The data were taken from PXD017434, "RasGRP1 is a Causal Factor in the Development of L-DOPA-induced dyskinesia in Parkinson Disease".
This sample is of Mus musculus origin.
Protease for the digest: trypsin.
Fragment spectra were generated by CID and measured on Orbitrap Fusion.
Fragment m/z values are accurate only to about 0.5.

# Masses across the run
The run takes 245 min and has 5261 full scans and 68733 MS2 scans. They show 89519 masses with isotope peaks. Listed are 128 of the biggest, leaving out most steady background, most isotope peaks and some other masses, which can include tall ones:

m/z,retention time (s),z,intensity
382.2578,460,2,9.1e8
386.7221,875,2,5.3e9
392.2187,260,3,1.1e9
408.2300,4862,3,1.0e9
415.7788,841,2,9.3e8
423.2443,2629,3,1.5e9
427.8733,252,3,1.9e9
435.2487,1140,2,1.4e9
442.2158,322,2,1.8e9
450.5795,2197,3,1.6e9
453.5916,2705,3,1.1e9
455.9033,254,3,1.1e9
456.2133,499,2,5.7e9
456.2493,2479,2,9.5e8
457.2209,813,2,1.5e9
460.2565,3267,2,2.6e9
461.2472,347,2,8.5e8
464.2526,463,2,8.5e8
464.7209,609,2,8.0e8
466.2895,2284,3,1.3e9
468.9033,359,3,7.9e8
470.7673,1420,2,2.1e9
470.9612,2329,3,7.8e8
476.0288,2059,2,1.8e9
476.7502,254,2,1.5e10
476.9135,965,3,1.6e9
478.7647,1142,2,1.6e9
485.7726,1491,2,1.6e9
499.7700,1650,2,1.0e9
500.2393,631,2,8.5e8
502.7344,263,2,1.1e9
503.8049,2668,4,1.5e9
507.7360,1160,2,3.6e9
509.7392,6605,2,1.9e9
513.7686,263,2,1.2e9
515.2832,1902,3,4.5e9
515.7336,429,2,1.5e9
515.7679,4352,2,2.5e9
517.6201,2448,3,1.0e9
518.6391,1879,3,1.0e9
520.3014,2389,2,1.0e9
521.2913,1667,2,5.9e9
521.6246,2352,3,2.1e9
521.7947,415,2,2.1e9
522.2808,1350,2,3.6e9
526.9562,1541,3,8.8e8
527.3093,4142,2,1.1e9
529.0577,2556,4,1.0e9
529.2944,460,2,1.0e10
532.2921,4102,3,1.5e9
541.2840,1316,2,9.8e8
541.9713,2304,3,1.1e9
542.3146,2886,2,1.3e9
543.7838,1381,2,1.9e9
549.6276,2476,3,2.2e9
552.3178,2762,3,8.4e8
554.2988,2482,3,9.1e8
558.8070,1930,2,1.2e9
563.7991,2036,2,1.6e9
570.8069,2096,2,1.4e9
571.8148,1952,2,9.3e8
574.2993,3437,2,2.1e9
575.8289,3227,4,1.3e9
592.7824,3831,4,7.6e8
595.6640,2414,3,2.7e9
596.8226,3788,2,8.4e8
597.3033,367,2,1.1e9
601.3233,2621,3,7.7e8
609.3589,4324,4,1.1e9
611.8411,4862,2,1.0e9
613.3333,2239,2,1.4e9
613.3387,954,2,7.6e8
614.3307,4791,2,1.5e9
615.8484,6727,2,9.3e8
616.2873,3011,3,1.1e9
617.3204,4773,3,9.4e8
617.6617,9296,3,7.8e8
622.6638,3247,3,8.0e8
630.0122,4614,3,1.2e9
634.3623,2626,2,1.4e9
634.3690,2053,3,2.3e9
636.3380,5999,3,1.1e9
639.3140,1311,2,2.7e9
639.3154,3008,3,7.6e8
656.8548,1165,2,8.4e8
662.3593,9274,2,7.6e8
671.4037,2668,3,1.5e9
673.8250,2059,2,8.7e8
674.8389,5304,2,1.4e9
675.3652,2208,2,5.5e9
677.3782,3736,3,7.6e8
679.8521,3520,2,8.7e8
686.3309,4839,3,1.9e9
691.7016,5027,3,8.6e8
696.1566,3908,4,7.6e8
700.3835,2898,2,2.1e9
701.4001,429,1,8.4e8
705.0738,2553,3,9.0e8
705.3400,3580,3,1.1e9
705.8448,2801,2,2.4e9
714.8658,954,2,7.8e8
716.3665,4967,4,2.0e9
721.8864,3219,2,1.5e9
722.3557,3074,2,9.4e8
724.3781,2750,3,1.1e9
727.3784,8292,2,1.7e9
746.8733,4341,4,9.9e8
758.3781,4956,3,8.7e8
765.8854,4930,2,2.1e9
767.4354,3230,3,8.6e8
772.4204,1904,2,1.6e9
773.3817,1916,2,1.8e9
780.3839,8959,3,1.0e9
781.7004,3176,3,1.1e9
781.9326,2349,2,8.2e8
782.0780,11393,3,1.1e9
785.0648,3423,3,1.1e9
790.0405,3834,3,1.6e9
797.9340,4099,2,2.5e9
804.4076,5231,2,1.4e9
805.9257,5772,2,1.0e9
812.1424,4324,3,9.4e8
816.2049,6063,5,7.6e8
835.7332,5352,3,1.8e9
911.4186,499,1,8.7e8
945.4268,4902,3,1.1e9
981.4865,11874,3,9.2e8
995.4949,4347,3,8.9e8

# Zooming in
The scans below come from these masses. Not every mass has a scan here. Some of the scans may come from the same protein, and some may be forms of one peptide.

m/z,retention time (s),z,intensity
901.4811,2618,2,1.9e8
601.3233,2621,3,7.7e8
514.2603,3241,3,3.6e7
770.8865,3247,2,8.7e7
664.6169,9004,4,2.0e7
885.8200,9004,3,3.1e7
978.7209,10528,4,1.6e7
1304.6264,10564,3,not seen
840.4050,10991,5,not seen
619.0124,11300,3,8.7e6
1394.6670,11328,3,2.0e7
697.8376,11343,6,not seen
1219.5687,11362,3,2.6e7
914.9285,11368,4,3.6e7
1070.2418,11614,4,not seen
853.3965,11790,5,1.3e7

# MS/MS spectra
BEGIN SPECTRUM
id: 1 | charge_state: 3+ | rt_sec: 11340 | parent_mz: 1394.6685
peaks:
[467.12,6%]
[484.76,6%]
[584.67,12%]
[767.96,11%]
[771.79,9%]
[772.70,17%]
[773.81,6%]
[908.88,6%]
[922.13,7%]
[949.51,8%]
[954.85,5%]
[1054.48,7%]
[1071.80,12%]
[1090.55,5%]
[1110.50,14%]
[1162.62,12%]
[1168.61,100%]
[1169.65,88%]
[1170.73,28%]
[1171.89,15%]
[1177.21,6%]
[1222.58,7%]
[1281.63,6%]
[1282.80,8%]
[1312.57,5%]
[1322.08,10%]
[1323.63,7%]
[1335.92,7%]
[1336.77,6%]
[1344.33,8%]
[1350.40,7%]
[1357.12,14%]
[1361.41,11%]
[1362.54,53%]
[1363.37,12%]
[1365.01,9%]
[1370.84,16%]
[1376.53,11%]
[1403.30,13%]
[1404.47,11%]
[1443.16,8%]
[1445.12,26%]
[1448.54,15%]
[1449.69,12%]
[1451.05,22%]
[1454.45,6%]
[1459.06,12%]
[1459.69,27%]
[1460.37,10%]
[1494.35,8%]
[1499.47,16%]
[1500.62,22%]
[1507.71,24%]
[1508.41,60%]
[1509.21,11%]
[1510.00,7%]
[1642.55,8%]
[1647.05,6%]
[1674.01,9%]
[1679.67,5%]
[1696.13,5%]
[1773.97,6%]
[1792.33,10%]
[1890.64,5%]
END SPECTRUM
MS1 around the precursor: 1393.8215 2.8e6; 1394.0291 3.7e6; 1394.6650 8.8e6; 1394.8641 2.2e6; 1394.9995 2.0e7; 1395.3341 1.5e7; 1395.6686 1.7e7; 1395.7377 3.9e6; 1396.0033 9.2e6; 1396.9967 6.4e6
Annotated peaks: y5 772.70 | y8 1071.80 | y9 1168.61 | y11 1445.12 | y17^2+ 1054.48 | y29^2+ 1674.01 | b7 949.51 | b10 1222.58 | b11 1335.92 | b23^2+ 1312.57 | b25^2+ 1451.05 | b21-H3PO4^2+ 1177.21 | b26-H3PO4^2+ 1459.06 | y5 isotope 773.81 | y9 isotope 1169.65 | b11 isotope 1336.77
Shortlist:
1) [TMT6plex]-GHDLSPLASDILTNTSGS[Phospho]MDEGDDYLPPTTPAVEK[TMT6plex] [less likely]
2) [TMT6plex]-GHDLSPLASDILTNTS[Phospho]GSMDEGDDYLPPTTPAVEK[TMT6plex] [less likely]
3) [TMT6plex]-GHDLSPLASDILTNT[Phospho]SGSMDEGDDYLPPTTPAVEK[TMT6plex] [less likely]
4) [TMT6plex]-GHDLSPLASDILT[Phospho]NTSGSMDEGDDYLPPTTPAVEK[TMT6plex] [less likely]

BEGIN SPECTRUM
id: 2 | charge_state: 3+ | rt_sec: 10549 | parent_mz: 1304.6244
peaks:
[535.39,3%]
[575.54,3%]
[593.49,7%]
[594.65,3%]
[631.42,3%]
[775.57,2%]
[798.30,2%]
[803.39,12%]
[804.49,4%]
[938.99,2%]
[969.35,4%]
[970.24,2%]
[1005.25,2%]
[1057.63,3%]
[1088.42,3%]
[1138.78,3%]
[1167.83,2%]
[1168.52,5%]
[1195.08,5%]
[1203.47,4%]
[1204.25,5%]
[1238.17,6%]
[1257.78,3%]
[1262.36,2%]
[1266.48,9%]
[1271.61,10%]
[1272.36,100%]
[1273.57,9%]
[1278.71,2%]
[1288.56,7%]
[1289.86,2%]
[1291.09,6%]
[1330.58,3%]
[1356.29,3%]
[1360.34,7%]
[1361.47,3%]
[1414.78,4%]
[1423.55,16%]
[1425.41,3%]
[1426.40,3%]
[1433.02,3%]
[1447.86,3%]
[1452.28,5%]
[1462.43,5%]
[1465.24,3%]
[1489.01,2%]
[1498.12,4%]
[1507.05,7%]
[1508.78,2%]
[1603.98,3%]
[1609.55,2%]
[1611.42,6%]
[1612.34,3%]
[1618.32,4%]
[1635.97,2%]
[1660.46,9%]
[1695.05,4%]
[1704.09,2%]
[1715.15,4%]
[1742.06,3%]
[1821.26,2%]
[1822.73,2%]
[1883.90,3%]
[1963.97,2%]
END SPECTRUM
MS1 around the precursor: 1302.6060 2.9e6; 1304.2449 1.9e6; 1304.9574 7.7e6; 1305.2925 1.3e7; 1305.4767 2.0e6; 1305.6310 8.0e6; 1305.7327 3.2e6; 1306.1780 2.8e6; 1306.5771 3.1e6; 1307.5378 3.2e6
Annotated peaks: y3 631.42 | y24^2+ 1423.55 | y28^2+ 1660.46 | b3 593.49 | b5 803.39 | y28-H3PO4^2+ 1611.42 | precursor-H3PO4^3+ 1272.36 | b3 isotope 594.65 | b5 isotope 804.49
Shortlist:
1) [TMT6plex]-YTVPLPS[Phospho]PVQDSENLSGESGSFYEGTDDK[TMT6plex]VR [about even]

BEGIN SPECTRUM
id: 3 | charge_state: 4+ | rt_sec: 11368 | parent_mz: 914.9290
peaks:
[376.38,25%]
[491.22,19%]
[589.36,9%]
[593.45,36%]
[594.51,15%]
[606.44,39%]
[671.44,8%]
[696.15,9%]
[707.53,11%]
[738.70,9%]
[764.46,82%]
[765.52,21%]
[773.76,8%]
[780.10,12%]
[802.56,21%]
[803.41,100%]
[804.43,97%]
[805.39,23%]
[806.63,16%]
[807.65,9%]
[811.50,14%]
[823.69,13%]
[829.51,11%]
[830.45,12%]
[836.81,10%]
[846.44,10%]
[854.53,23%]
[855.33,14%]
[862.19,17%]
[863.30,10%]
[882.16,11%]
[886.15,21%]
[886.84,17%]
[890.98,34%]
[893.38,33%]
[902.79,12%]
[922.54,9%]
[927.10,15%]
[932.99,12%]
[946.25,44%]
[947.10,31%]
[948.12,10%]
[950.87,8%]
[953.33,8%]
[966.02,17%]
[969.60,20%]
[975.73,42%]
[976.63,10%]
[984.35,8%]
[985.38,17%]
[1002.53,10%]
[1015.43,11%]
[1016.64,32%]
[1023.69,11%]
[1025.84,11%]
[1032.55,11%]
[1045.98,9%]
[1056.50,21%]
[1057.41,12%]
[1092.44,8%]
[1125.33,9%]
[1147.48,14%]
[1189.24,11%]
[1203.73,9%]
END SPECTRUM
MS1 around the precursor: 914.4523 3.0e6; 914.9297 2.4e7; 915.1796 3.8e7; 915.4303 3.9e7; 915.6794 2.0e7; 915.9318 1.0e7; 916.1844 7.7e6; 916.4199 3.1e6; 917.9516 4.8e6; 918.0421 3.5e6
Annotated peaks: y1 376.38 | y2 491.22 | y3 606.44 | y4 707.53 | y5 764.46 | y6 893.38 | y7 1056.50 | y8 1203.73 | y14^2+ 854.53 | y17^2+ 1032.55 | b3 593.45 | b5 803.41 | b15^2+ 975.73 | y3-NH3 589.36 | b7-H3PO4 969.60 | b3 isotope 594.51 | y5 isotope 765.52 | y7 isotope 1057.41
Shortlist:
1) [TMT6plex]-YTVPLPS[Phospho]PVQDSENLSGESGSFYEGTDDK[TMT6plex] [highly likely]

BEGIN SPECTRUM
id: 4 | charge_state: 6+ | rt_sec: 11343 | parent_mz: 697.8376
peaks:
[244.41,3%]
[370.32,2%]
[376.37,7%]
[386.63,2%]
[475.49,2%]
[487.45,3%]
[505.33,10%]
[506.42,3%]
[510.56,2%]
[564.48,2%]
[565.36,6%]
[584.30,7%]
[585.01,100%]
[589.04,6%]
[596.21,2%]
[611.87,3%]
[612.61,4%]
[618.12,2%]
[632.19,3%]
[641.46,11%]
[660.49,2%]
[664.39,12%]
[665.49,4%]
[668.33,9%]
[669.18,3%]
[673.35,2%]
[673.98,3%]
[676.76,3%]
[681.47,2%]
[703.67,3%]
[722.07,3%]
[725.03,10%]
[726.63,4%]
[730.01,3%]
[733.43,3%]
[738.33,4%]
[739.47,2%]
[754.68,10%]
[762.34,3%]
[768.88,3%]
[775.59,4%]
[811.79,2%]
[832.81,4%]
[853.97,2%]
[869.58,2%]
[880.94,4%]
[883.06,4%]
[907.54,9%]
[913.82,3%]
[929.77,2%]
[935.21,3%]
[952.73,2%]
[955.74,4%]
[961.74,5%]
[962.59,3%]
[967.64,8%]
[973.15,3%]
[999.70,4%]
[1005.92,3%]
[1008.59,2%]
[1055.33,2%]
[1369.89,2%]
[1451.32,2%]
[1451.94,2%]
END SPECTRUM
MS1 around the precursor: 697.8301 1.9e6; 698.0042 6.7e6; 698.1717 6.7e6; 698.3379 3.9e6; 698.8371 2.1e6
Annotated peaks: y1 376.37 | y2 505.33 | y9^2+ 585.01 | y10^2+ 641.46 | b5^2+ 370.32 | b10^2+ 611.87 | b11^2+ 668.33 | b12^2+ 725.03 | b15^2+ 883.06 | b24^2+ 1369.89 | b25^2+ 1451.32 | y5-H2O 754.68 | b19-H3PO4^2+ 1055.33 | y2 isotope 506.42
Shortlist:
1) [TMT6plex]-GHDLSPLASDILTNTSGS[Phospho]MDEGDDYLPPTTPAVEK[TMT6plex] [less likely]
2) [TMT6plex]-GHDLSPLASDILTNTS[Phospho]GSMDEGDDYLPPTTPAVEK[TMT6plex] [less likely]
3) [TMT6plex]-GHDLSPLASDILTNTSGSMDEGDDY[Phospho]LPPTTPAVEK[TMT6plex] [less likely]
4) [TMT6plex]-GHDLSPLASDILTNTSGSMDEGDDYLPPTT[Phospho]PAVEK[TMT6plex] [less likely]

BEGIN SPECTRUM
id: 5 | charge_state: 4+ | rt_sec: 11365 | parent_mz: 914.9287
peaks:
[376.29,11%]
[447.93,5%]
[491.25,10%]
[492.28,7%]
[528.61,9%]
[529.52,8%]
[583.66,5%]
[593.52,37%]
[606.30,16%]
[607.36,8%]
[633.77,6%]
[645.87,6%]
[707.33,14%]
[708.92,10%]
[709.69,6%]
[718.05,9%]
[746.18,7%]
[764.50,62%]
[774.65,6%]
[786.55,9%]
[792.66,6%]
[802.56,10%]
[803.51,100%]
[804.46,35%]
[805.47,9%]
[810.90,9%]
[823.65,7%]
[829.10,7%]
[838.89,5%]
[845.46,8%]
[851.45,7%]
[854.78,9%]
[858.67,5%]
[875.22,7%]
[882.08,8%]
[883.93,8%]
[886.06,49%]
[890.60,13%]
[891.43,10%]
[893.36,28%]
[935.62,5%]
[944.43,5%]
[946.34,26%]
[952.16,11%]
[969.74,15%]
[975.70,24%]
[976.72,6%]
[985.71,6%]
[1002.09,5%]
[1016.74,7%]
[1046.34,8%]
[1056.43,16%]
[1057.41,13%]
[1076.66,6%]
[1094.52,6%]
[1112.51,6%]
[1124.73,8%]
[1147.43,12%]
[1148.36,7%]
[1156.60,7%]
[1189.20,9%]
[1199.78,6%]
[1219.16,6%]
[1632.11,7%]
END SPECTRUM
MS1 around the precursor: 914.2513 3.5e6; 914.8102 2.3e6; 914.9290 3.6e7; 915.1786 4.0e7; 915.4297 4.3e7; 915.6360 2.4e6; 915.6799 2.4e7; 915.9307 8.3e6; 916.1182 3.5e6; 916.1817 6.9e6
The same precursor as scan 3 and at about the same time. The peaks in common include that scan's y1, y2, y3, y4, y5, y6, y7 and y14^2+.
Annotated peaks: y1 376.29 | y2 491.25 | y3 606.30 | y4 707.33 | y5 764.50 | y6 893.36 | y7 1056.43 | y9^2+ 645.87 | y11^2+ 718.05 | y13^2+ 810.90 | y14^2+ 854.78 | b3 593.52 | b5 803.51 | b15^2+ 975.70 | b18^2+ 1112.51 | y14-H2O^2+ 845.46 | precursor-H3PO4^4+ 890.60 | y3 isotope 607.36 | b5 isotope 804.46 | y7 isotope 1057.41
Shortlist:
1) [TMT6plex]-YTVPLPS[Phospho]PVQDSENLSGESGSFYEGTDDK[TMT6plex] [more likely than not]
2) [TMT6plex]-YTVPLPSPVQDSENLSGES[Phospho]GSFYEGTDDK[TMT6plex] [less likely]
3) [TMT6plex]-YTVPLPSPVQDSENLS[Phospho]GESGSFYEGTDDK[TMT6plex] [less likely]
4) [TMT6plex]-YTVPLPSPVQDS[Phospho]ENLSGESGSFYEGTDDK[TMT6plex] [less likely]

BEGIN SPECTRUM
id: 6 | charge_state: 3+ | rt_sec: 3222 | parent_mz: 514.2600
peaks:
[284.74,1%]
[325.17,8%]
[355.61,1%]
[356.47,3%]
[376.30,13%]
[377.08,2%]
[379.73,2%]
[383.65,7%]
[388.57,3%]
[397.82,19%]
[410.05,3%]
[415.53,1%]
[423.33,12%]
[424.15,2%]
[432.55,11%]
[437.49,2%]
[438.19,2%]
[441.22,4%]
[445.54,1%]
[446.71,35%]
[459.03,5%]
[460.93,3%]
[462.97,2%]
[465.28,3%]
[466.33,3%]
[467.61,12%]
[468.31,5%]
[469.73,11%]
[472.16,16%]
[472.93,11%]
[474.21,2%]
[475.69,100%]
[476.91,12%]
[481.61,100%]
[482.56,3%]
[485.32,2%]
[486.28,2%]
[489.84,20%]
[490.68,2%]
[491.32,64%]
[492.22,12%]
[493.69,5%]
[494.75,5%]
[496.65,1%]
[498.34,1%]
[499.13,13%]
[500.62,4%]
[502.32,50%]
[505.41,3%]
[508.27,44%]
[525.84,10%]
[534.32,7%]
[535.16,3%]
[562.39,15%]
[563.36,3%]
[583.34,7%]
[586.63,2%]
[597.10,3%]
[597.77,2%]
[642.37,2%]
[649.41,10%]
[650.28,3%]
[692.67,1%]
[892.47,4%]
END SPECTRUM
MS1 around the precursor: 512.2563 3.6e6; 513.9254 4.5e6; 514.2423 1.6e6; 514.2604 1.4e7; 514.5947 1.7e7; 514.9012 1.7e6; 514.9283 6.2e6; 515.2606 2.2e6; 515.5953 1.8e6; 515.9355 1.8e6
Annotated peaks: y1 376.30 | y2 491.32 | y3 562.39 | y4 649.41 | b6 892.47 | b6^2+ 446.71 | b8^2+ 525.84 | b6-H3PO4^2+ 397.82 | b7-H3PO4^2+ 441.22 | b9-H3PO4^2+ 534.32 | precursor-H3PO4^3+ 481.61 | precursor-H2O^3+ 508.27 | y2 isotope 492.22 | y3 isotope 563.36 | y4 isotope 650.28
Shortlist:
1) [TMT6plex]-EAS[Phospho]PPTSADK[TMT6plex] [almost certain]

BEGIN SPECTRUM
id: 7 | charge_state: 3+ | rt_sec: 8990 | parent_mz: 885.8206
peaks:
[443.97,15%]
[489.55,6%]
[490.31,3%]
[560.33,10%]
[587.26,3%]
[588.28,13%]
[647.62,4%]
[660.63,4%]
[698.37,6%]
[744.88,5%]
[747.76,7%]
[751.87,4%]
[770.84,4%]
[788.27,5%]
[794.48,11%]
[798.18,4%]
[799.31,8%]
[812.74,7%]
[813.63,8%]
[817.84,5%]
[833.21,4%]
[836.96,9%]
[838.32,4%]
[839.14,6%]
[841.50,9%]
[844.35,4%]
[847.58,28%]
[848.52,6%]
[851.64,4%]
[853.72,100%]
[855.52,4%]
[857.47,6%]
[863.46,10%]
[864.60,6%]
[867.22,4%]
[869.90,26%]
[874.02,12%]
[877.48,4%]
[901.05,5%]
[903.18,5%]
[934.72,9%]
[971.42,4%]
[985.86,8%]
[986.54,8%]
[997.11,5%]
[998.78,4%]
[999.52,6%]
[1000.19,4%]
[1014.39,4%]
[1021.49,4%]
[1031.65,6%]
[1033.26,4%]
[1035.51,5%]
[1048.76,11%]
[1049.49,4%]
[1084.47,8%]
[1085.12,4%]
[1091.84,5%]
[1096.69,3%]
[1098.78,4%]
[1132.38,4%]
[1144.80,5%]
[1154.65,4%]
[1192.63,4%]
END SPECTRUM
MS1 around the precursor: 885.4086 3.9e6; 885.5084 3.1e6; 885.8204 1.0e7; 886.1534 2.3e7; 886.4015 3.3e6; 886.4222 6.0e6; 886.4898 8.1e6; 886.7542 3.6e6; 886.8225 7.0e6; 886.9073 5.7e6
Annotated peaks: y2 489.55 | y3 560.33 | y7 1031.65 | y8 1144.80 | y13^2+ 836.96 | b12^2+ 934.72 | b14^2+ 1048.76 | b4-H3PO4^2+ 443.97 | b6-H2O 1192.63 | b16-H3PO4^2+ 1091.84
Shortlist:
1) [TMT6plex]-K[TMT6plex]ETS[Phospho]PETSLIQDEVALK[TMT6plex] [more likely than not]
2) [TMT6plex]-K[TMT6plex]ETSPETS[Phospho]LIQDEVALK[TMT6plex] [less likely]
3) [TMT6plex]-K[TMT6plex]ET[Phospho]SPETSLIQDEVALK[TMT6plex] [less likely]
4) [TMT6plex]-K[TMT6plex]ETSPET[Phospho]SLIQDEVALK[TMT6plex] [less likely]

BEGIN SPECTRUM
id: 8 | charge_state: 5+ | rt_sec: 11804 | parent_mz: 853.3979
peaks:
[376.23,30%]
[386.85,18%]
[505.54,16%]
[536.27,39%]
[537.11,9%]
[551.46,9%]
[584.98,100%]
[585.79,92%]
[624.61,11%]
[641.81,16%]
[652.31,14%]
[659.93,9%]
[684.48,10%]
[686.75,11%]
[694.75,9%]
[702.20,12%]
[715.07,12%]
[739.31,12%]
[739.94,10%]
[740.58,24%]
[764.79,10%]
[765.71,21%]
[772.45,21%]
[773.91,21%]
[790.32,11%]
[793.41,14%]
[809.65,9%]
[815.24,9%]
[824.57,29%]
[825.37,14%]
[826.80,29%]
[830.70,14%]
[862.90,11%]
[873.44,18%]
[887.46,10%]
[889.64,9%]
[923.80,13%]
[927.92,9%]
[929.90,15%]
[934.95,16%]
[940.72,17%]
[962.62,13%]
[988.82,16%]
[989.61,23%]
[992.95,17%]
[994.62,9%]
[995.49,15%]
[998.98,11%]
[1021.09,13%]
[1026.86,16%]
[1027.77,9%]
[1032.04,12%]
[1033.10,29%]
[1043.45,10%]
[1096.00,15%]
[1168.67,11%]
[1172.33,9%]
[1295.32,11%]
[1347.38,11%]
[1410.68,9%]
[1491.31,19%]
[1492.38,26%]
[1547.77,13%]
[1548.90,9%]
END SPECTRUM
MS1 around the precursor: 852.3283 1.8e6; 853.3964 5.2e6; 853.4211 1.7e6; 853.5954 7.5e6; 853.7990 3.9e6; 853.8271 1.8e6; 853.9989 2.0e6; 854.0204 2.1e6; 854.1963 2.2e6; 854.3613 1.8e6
Annotated peaks: y1 376.23 | y5 772.45 | y5^2+ 386.85 | y6 873.44 | y8^2+ 536.27 | y9 1168.67 | y9^2+ 584.98 | b4 652.31 | b5 739.31 | b12^2+ 764.79 | b25^2+ 1491.31 | b26^2+ 1547.77
Shortlist:
1) [TMT6plex]-GHDLSPLAS[Phospho]DILTNTSGS[Phospho]MDEGDDYLPPTTPAVEK[TMT6plex] via the M+1 peak [less likely]
2) [TMT6plex]-GHDLSPLAS[Phospho]DILTNTS[Phospho]GSMDEGDDYLPPTTPAVEK[TMT6plex] via the M+1 peak [less likely]
3) [TMT6plex]-GHDLS[Phospho]PLASDILTNTSGS[Phospho]MDEGDDYLPPTTPAVEK[TMT6plex] via the M+1 peak [less likely]
4) [TMT6plex]-GHDLS[Phospho]PLASDILTNTS[Phospho]GSMDEGDDYLPPTTPAVEK[TMT6plex] via the M+1 peak [less likely]

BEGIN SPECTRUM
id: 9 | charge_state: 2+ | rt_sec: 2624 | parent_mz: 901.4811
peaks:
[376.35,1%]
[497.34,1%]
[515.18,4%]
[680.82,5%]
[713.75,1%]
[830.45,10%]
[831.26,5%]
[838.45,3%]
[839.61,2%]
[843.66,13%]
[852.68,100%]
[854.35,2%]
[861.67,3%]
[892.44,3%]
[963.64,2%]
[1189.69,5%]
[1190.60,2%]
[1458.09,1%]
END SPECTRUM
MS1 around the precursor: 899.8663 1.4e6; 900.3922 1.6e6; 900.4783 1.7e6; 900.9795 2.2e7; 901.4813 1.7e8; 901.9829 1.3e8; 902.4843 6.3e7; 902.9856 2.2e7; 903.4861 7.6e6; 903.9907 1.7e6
Annotated peaks: y1 376.35 | y6 1189.69 | y8-H3PO4^2+ 680.82 | b3-H3PO4 515.18 | precursor-H3PO4^2+ 852.68 | precursor-H2O^2+ 892.44 | y6 isotope 1190.60
Shortlist:
1) [TMT6plex]-DTS[Phospho]PEK[TMT6plex]TEK[TMT6plex] [highly likely]
2) [TMT6plex]-DT[Phospho]SPEK[TMT6plex]TEK[TMT6plex] [less likely]

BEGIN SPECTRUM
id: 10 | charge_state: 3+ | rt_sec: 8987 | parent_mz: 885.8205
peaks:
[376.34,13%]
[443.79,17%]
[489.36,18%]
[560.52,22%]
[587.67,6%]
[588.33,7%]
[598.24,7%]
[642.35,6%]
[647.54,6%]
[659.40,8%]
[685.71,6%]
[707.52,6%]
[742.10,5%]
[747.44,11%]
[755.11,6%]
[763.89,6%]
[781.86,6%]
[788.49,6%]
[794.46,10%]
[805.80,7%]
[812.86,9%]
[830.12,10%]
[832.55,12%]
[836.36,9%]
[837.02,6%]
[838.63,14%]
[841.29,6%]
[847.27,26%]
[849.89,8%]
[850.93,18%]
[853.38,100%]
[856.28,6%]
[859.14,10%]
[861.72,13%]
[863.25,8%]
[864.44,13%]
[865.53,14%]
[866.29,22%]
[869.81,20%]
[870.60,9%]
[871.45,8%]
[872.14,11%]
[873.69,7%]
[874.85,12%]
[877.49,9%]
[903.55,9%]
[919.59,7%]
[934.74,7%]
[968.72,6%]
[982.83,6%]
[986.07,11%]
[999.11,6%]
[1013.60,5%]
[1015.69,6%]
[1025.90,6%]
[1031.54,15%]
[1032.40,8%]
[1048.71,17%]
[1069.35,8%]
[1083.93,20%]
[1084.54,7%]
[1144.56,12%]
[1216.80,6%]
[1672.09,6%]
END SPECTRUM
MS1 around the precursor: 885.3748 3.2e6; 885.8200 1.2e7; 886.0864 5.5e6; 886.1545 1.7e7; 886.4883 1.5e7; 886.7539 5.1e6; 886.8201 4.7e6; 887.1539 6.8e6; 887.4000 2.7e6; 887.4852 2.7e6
Annotated peaks: y1 376.34 | y2 489.36 | y3 560.52 | y4 659.40 | y5 788.49 | y6 903.55 | y7 1031.54 | y8 1144.56 | y13 1672.09 | y13^2+ 836.36 | b1 587.67 | b10^2+ 812.86 | b12^2+ 934.74 | b13^2+ 999.11 | b14^2+ 1048.71 | b15^2+ 1083.93 | y4-NH3 642.35 | y7-H2O 1013.60 | y16-H3PO4^2+ 986.07 | b4-H3PO4^2+ 443.79 | b9-H3PO4^2+ 707.52 | b9-H2O^2+ 747.44 | b10-H3PO4^2+ 763.89 | precursor-H3PO4^3+ 853.38 | y7 isotope 1032.40
Shortlist:
1) [TMT6plex]-K[TMT6plex]ETS[Phospho]PETSLIQDEVALK[TMT6plex] [highly likely]
2) [TMT6plex]-K[TMT6plex]ET[Phospho]SPETSLIQDEVALK[TMT6plex] [less likely]

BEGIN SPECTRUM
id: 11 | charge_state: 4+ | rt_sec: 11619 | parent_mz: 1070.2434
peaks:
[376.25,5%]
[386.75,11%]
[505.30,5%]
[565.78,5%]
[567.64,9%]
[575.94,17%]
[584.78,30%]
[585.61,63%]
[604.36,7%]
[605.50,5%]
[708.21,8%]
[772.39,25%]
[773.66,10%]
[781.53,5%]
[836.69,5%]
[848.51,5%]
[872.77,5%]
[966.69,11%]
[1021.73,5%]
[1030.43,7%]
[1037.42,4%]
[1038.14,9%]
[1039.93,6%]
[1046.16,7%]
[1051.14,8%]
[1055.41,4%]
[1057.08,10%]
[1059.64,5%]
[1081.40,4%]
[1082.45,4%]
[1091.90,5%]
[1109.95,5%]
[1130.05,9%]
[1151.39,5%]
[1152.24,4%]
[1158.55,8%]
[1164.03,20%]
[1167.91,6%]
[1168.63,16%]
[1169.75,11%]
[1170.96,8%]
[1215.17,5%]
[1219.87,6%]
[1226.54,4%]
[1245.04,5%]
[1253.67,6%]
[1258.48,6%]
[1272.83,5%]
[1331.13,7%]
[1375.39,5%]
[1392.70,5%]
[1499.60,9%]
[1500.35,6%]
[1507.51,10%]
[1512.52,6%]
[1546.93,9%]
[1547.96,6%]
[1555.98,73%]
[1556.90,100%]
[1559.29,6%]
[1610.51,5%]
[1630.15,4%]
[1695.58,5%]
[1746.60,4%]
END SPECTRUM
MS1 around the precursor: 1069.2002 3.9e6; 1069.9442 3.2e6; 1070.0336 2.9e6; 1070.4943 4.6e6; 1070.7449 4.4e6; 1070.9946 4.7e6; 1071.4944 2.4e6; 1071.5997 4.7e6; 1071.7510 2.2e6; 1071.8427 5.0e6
Annotated peaks: y1 376.25 | y2 505.30 | y3 604.36 | y5 772.39 | y5^2+ 386.75 | y9 1168.63 | y9^2+ 584.78 | b16^2+ 966.69 | b25^2+ 1499.60 | b26^2+ 1555.98 | b8-H2O 1082.45 | b22-H3PO4^2+ 1253.67 | y9 isotope 1169.75
Shortlist:
1) [TMT6plex]-GHDLS[Phospho]PLASDILTNTSGS[Phospho]M[Oxidation]DEGDDYLPPTTPAVEK[TMT6plex] [less likely]
2) [TMT6plex]-GHDLS[Phospho]PLASDILTNTS[Phospho]GSM[Oxidation]DEGDDYLPPTTPAVEK[TMT6plex] [less likely]
3) [TMT6plex]-GHDLS[Phospho]PLASDILTNT[Phospho]SGSM[Oxidation]DEGDDYLPPTTPAVEK[TMT6plex] [less likely]
4) [TMT6plex]-GHDLS[Phospho]PLASDILT[Phospho]NTSGSM[Oxidation]DEGDDYLPPTTPAVEK[TMT6plex] [less likely]

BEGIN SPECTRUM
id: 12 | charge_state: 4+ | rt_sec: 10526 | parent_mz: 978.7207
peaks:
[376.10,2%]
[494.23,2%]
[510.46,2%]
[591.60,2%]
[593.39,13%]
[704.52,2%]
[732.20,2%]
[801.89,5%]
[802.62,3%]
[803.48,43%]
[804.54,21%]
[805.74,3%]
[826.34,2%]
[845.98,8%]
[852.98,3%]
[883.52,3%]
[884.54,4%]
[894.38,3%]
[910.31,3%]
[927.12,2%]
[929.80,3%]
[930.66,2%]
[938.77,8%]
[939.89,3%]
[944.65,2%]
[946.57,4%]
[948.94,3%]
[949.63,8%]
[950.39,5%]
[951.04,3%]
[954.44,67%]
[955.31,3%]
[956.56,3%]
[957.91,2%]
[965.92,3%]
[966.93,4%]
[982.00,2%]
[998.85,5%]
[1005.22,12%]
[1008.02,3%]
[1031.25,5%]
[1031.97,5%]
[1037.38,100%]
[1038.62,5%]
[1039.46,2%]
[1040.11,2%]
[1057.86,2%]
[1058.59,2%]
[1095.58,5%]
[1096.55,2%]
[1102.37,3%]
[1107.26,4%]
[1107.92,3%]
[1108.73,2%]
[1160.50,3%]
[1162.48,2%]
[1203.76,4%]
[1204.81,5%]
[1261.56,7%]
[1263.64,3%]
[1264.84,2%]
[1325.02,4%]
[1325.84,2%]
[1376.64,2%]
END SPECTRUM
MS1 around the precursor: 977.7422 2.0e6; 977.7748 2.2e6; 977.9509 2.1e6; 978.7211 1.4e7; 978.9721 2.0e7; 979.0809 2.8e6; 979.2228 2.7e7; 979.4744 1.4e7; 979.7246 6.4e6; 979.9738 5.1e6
Annotated peaks: y15^2+ 938.77 | y18^2+ 1095.58 | y20^2+ 1203.76 | y22^2+ 1325.02 | y25^3+ 1005.22 | y26^3+ 1037.38 | b2 494.23 | b3 593.39 | b5 803.48 | b9 1263.64 | precursor-H3PO4^4+ 954.44 | b5 isotope 804.54
Shortlist:
1) [TMT6plex]-YTVPLPS[Phospho]PVQDSENLSGESGSFYEGTDDK[TMT6plex]VR [almost certain]

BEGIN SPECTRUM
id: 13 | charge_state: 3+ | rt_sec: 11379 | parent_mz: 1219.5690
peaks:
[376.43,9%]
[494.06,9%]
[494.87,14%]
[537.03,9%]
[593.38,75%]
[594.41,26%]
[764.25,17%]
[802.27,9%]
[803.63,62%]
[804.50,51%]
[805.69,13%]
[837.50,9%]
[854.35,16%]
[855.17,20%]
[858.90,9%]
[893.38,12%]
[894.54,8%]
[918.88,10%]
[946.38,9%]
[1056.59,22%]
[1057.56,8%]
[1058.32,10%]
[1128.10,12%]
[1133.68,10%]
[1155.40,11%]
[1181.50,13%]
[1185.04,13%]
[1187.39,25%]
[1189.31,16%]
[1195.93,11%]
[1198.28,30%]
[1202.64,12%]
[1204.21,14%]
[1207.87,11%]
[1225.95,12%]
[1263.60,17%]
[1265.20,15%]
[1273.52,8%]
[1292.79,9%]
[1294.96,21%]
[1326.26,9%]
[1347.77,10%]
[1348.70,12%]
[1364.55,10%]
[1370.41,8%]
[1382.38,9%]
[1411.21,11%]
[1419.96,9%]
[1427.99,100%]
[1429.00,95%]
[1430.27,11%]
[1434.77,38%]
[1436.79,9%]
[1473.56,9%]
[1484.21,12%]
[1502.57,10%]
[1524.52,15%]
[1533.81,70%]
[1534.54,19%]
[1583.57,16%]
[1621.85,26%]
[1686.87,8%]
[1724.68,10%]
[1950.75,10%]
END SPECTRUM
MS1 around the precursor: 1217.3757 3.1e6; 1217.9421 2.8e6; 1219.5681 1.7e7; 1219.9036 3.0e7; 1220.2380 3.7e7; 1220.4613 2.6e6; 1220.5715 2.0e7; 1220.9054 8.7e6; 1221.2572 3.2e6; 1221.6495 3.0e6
Same neutral mass as scan 3, in a different charge state and at about the same time. Shared peaks include scan 3's b3, b5, y1, y5, y6, y7 and y14^2+.
Annotated peaks: y1 376.43 | y5 764.25 | y6 893.38 | y7 1056.59 | y10 1347.77 | y11 1434.77 | y14^2+ 854.35 | y19^2+ 1133.68 | y24^2+ 1427.99 | y25^2+ 1484.21 | b3 593.38 | b5 803.63 | b9 1263.60 | b14^2+ 918.88 | precursor-H3PO4^3+ 1187.39 | b3 isotope 594.41 | y6 isotope 894.54 | y7 isotope 1057.56
Shortlist:
1) [TMT6plex]-YTVPLPS[Phospho]PVQDSENLSGESGSFYEGTDDK[TMT6plex] [highly likely]

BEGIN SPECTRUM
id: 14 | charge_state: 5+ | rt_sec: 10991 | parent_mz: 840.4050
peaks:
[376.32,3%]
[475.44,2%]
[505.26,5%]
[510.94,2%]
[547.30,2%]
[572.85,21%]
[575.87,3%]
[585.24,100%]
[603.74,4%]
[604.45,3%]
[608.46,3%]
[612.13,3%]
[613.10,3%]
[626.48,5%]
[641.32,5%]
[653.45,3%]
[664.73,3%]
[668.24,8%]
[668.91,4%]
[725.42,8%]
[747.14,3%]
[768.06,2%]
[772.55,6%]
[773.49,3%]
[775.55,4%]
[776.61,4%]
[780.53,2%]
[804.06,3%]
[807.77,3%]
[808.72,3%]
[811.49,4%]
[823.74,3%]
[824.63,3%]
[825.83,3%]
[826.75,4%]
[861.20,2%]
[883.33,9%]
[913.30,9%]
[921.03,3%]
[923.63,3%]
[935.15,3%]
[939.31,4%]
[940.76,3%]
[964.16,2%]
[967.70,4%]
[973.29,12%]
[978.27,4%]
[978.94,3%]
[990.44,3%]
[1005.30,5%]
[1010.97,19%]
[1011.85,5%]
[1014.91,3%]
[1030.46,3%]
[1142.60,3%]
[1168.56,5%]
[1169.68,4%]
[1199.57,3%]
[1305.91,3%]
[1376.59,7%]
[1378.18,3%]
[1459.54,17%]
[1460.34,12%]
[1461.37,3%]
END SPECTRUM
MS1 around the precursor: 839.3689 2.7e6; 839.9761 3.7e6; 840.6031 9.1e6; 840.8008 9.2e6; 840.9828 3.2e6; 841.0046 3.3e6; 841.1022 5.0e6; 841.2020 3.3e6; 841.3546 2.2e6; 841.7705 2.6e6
Annotated peaks: y1 376.32 | y2 505.26 | y3 604.45 | y5 772.55 | y9^2+ 585.24 | b11^2+ 668.24 | b15^2+ 883.33 | b25^2+ 1459.54 | y5 isotope 773.49
Shortlist:
1) [TMT6plex]-GHDLSPLASDILTNTSGS[Phospho]M[Oxidation]DEGDDYLPPTTPAVEK[TMT6plex] [less likely]
2) [TMT6plex]-GHDLSPLASDILTNTS[Phospho]GSM[Oxidation]DEGDDYLPPTTPAVEK[TMT6plex] [less likely]
3) [TMT6plex]-GHDLSPLASDILTNTSGSM[Oxidation]DEGDDY[Phospho]LPPTTPAVEK[TMT6plex] [less likely]
4) [TMT6plex]-GHDLSPLASDILTNT[Phospho]SGSM[Oxidation]DEGDDYLPPTTPAVEK[TMT6plex] [less likely]

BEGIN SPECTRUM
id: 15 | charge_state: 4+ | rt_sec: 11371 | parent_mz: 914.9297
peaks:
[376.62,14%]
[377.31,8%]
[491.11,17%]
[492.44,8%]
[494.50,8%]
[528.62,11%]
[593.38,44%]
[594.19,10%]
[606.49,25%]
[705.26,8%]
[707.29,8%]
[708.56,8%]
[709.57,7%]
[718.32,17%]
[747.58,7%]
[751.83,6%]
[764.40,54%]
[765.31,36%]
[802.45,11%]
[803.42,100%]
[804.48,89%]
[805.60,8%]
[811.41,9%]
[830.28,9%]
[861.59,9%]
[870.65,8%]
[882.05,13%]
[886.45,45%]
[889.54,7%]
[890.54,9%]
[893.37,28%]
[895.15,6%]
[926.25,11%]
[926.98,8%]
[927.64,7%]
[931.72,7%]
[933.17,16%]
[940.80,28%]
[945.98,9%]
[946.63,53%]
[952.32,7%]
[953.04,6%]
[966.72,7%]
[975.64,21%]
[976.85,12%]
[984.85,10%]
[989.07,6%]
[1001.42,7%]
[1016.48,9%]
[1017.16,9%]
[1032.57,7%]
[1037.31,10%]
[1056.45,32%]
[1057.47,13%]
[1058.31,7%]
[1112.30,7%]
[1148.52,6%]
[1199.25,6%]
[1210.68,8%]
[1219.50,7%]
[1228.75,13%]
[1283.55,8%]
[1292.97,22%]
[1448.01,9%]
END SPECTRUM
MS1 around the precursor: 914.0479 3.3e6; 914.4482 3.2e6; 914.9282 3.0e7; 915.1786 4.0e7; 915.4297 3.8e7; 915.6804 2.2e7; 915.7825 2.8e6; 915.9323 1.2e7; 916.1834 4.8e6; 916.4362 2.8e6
The same precursor as scan 3 and at about the same time. Shared peaks include scan 3's b15^2+, y2, y3, y4, y5, y6, y7 and y17^2+.
Annotated peaks: y2 491.11 | y3 606.49 | y4 707.29 | y5 764.40 | y6 893.37 | y7 1056.45 | y17^2+ 1032.57 | b2 494.50 | b3 593.38 | b5 803.42 | b15^2+ 975.64 | b18^2+ 1112.30 | precursor-H3PO4^4+ 890.54 | b3 isotope 594.19 | y7 isotope 1057.47
Shortlist:
1) [TMT6plex]-YTVPLPS[Phospho]PVQDSENLSGESGSFYEGTDDK[TMT6plex] [more likely than not]
2) [TMT6plex]-YTVPLPSPVQDS[Phospho]ENLSGESGSFYEGTDDK[TMT6plex] [less likely]

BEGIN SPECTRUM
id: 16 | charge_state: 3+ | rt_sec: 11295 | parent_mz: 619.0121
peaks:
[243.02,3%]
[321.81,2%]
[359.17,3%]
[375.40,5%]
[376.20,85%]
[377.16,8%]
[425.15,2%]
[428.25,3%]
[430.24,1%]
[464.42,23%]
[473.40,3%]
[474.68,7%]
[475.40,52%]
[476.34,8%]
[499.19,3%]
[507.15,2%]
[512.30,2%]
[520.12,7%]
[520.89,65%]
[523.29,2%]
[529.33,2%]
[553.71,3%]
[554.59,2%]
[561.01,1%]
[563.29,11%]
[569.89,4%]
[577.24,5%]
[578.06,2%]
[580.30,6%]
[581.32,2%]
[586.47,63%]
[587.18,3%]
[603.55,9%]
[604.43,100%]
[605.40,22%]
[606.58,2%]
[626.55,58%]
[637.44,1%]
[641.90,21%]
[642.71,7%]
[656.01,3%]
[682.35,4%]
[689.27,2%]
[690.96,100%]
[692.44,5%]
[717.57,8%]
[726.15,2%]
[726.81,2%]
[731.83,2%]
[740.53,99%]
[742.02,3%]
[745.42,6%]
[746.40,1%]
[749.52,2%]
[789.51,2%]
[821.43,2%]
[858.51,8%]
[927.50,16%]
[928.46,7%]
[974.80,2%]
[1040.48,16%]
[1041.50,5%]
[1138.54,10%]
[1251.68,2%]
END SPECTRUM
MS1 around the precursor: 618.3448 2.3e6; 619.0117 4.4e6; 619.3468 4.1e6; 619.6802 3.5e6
Annotated peaks: y1 376.20 | y2 475.40 | y3 604.43 | y4 717.57 | b3 529.33 | b5 745.42 | b6 858.51 | b8 1138.54 | b8^2+ 569.89 | b9 1251.68 | b9^2+ 626.55 | b10^2+ 690.96 | b11^2+ 740.53 | y7-H3PO4^2+ 507.15 | b7-H3PO4 927.50 | b7-H3PO4^2+ 464.42 | b8-H3PO4 1040.48 | b8-H3PO4^2+ 520.89 | b10-H3PO4^2+ 641.90 | precursor-H3PO4^3+ 586.47 | y1 isotope 377.16 | y2 isotope 476.34 | y3 isotope 605.40 | b5 isotope 746.40 | b7-H3PO4 isotope 928.46 | b8-H3PO4 isotope 1041.50
Shortlist:
1) [TMT6plex]-DLATDLS[Phospho]LIEVK[TMT6plex] [almost certain]

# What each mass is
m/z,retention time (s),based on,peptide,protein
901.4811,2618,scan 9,[TMT6plex]-DTS[Phospho]PEK[TMT6plex]TEK[TMT6plex] (site uncertain),Map2
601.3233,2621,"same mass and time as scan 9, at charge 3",[TMT6plex]-DTS[Phospho]PEK[TMT6plex]TEK[TMT6plex] (site uncertain),Map2
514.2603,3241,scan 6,[TMT6plex]-EAS[Phospho]PPTSADK[TMT6plex],Map2
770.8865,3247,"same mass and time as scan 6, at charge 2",[TMT6plex]-EAS[Phospho]PPTSADK[TMT6plex],Map2
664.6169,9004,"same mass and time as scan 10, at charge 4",[TMT6plex]-K[TMT6plex]ETS[Phospho]PETSLIQDEVALK[TMT6plex] (site uncertain),Map2
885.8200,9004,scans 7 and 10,[TMT6plex]-K[TMT6plex]ETS[Phospho]PETSLIQDEVALK[TMT6plex] (site uncertain),Map2
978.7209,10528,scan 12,[TMT6plex]-YTVPLPS[Phospho]PVQDSENLSGESGSFYEGTDDK[TMT6plex]VR,Map2
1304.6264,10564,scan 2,[TMT6plex]-YTVPLPS[Phospho]PVQDSENLSGESGSFYEGTDDK[TMT6plex]VR (uncertain),"Map2, if the peptide is right"
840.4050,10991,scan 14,[TMT6plex]-GHDLSPLASDILTNTSGS[Phospho]M[Oxidation]DEGDDYLPPTTPAVEK[TMT6plex] (only a guess),"Map2, if the peptide is right"
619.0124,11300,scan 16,[TMT6plex]-DLATDLS[Phospho]LIEVK[TMT6plex],Map2
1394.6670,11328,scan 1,[TMT6plex]-GHDLSPLASDILTNTSGS[Phospho]MDEGDDYLPPTTPAVEK[TMT6plex] (only a guess),"Map2, if the peptide is right"
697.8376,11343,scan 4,[TMT6plex]-GHDLSPLASDILTNTSGS[Phospho]MDEGDDYLPPTTPAVEK[TMT6plex] (site uncertain),Map2
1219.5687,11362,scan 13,[TMT6plex]-YTVPLPS[Phospho]PVQDSENLSGESGSFYEGTDDK[TMT6plex],Map2
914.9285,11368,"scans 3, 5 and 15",[TMT6plex]-YTVPLPS[Phospho]PVQDSENLSGESGSFYEGTDDK[TMT6plex],Map2
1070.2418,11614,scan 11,[TMT6plex]-GHDLS[Phospho]PLASDILTNTSGS[Phospho]M[Oxidation]DEGDDYLPPTTPAVEK[TMT6plex] (only a guess),"Map2, if the peptide is right"
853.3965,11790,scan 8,[TMT6plex]-GHDLSPLAS[Phospho]DILTNTSGS[Phospho]MDEGDDYLPPTTPAVEK[TMT6plex] via the M+1 peak (only a guess),"Map2, if the peptide is right"

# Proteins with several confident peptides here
- Scans 3, 4, 5, 6, 7, 9, 10, 12, 13, 15 and 16: 7 peptides of Microtubule-associated protein 2 (Map2, P20357). These scans cover residues 722-756, 877-907, 909-920, 936-945, 1011-1019 and 1158-1174 of its 1828 residues. Scans 1, 2, 8, 11 and 14 may belong here too.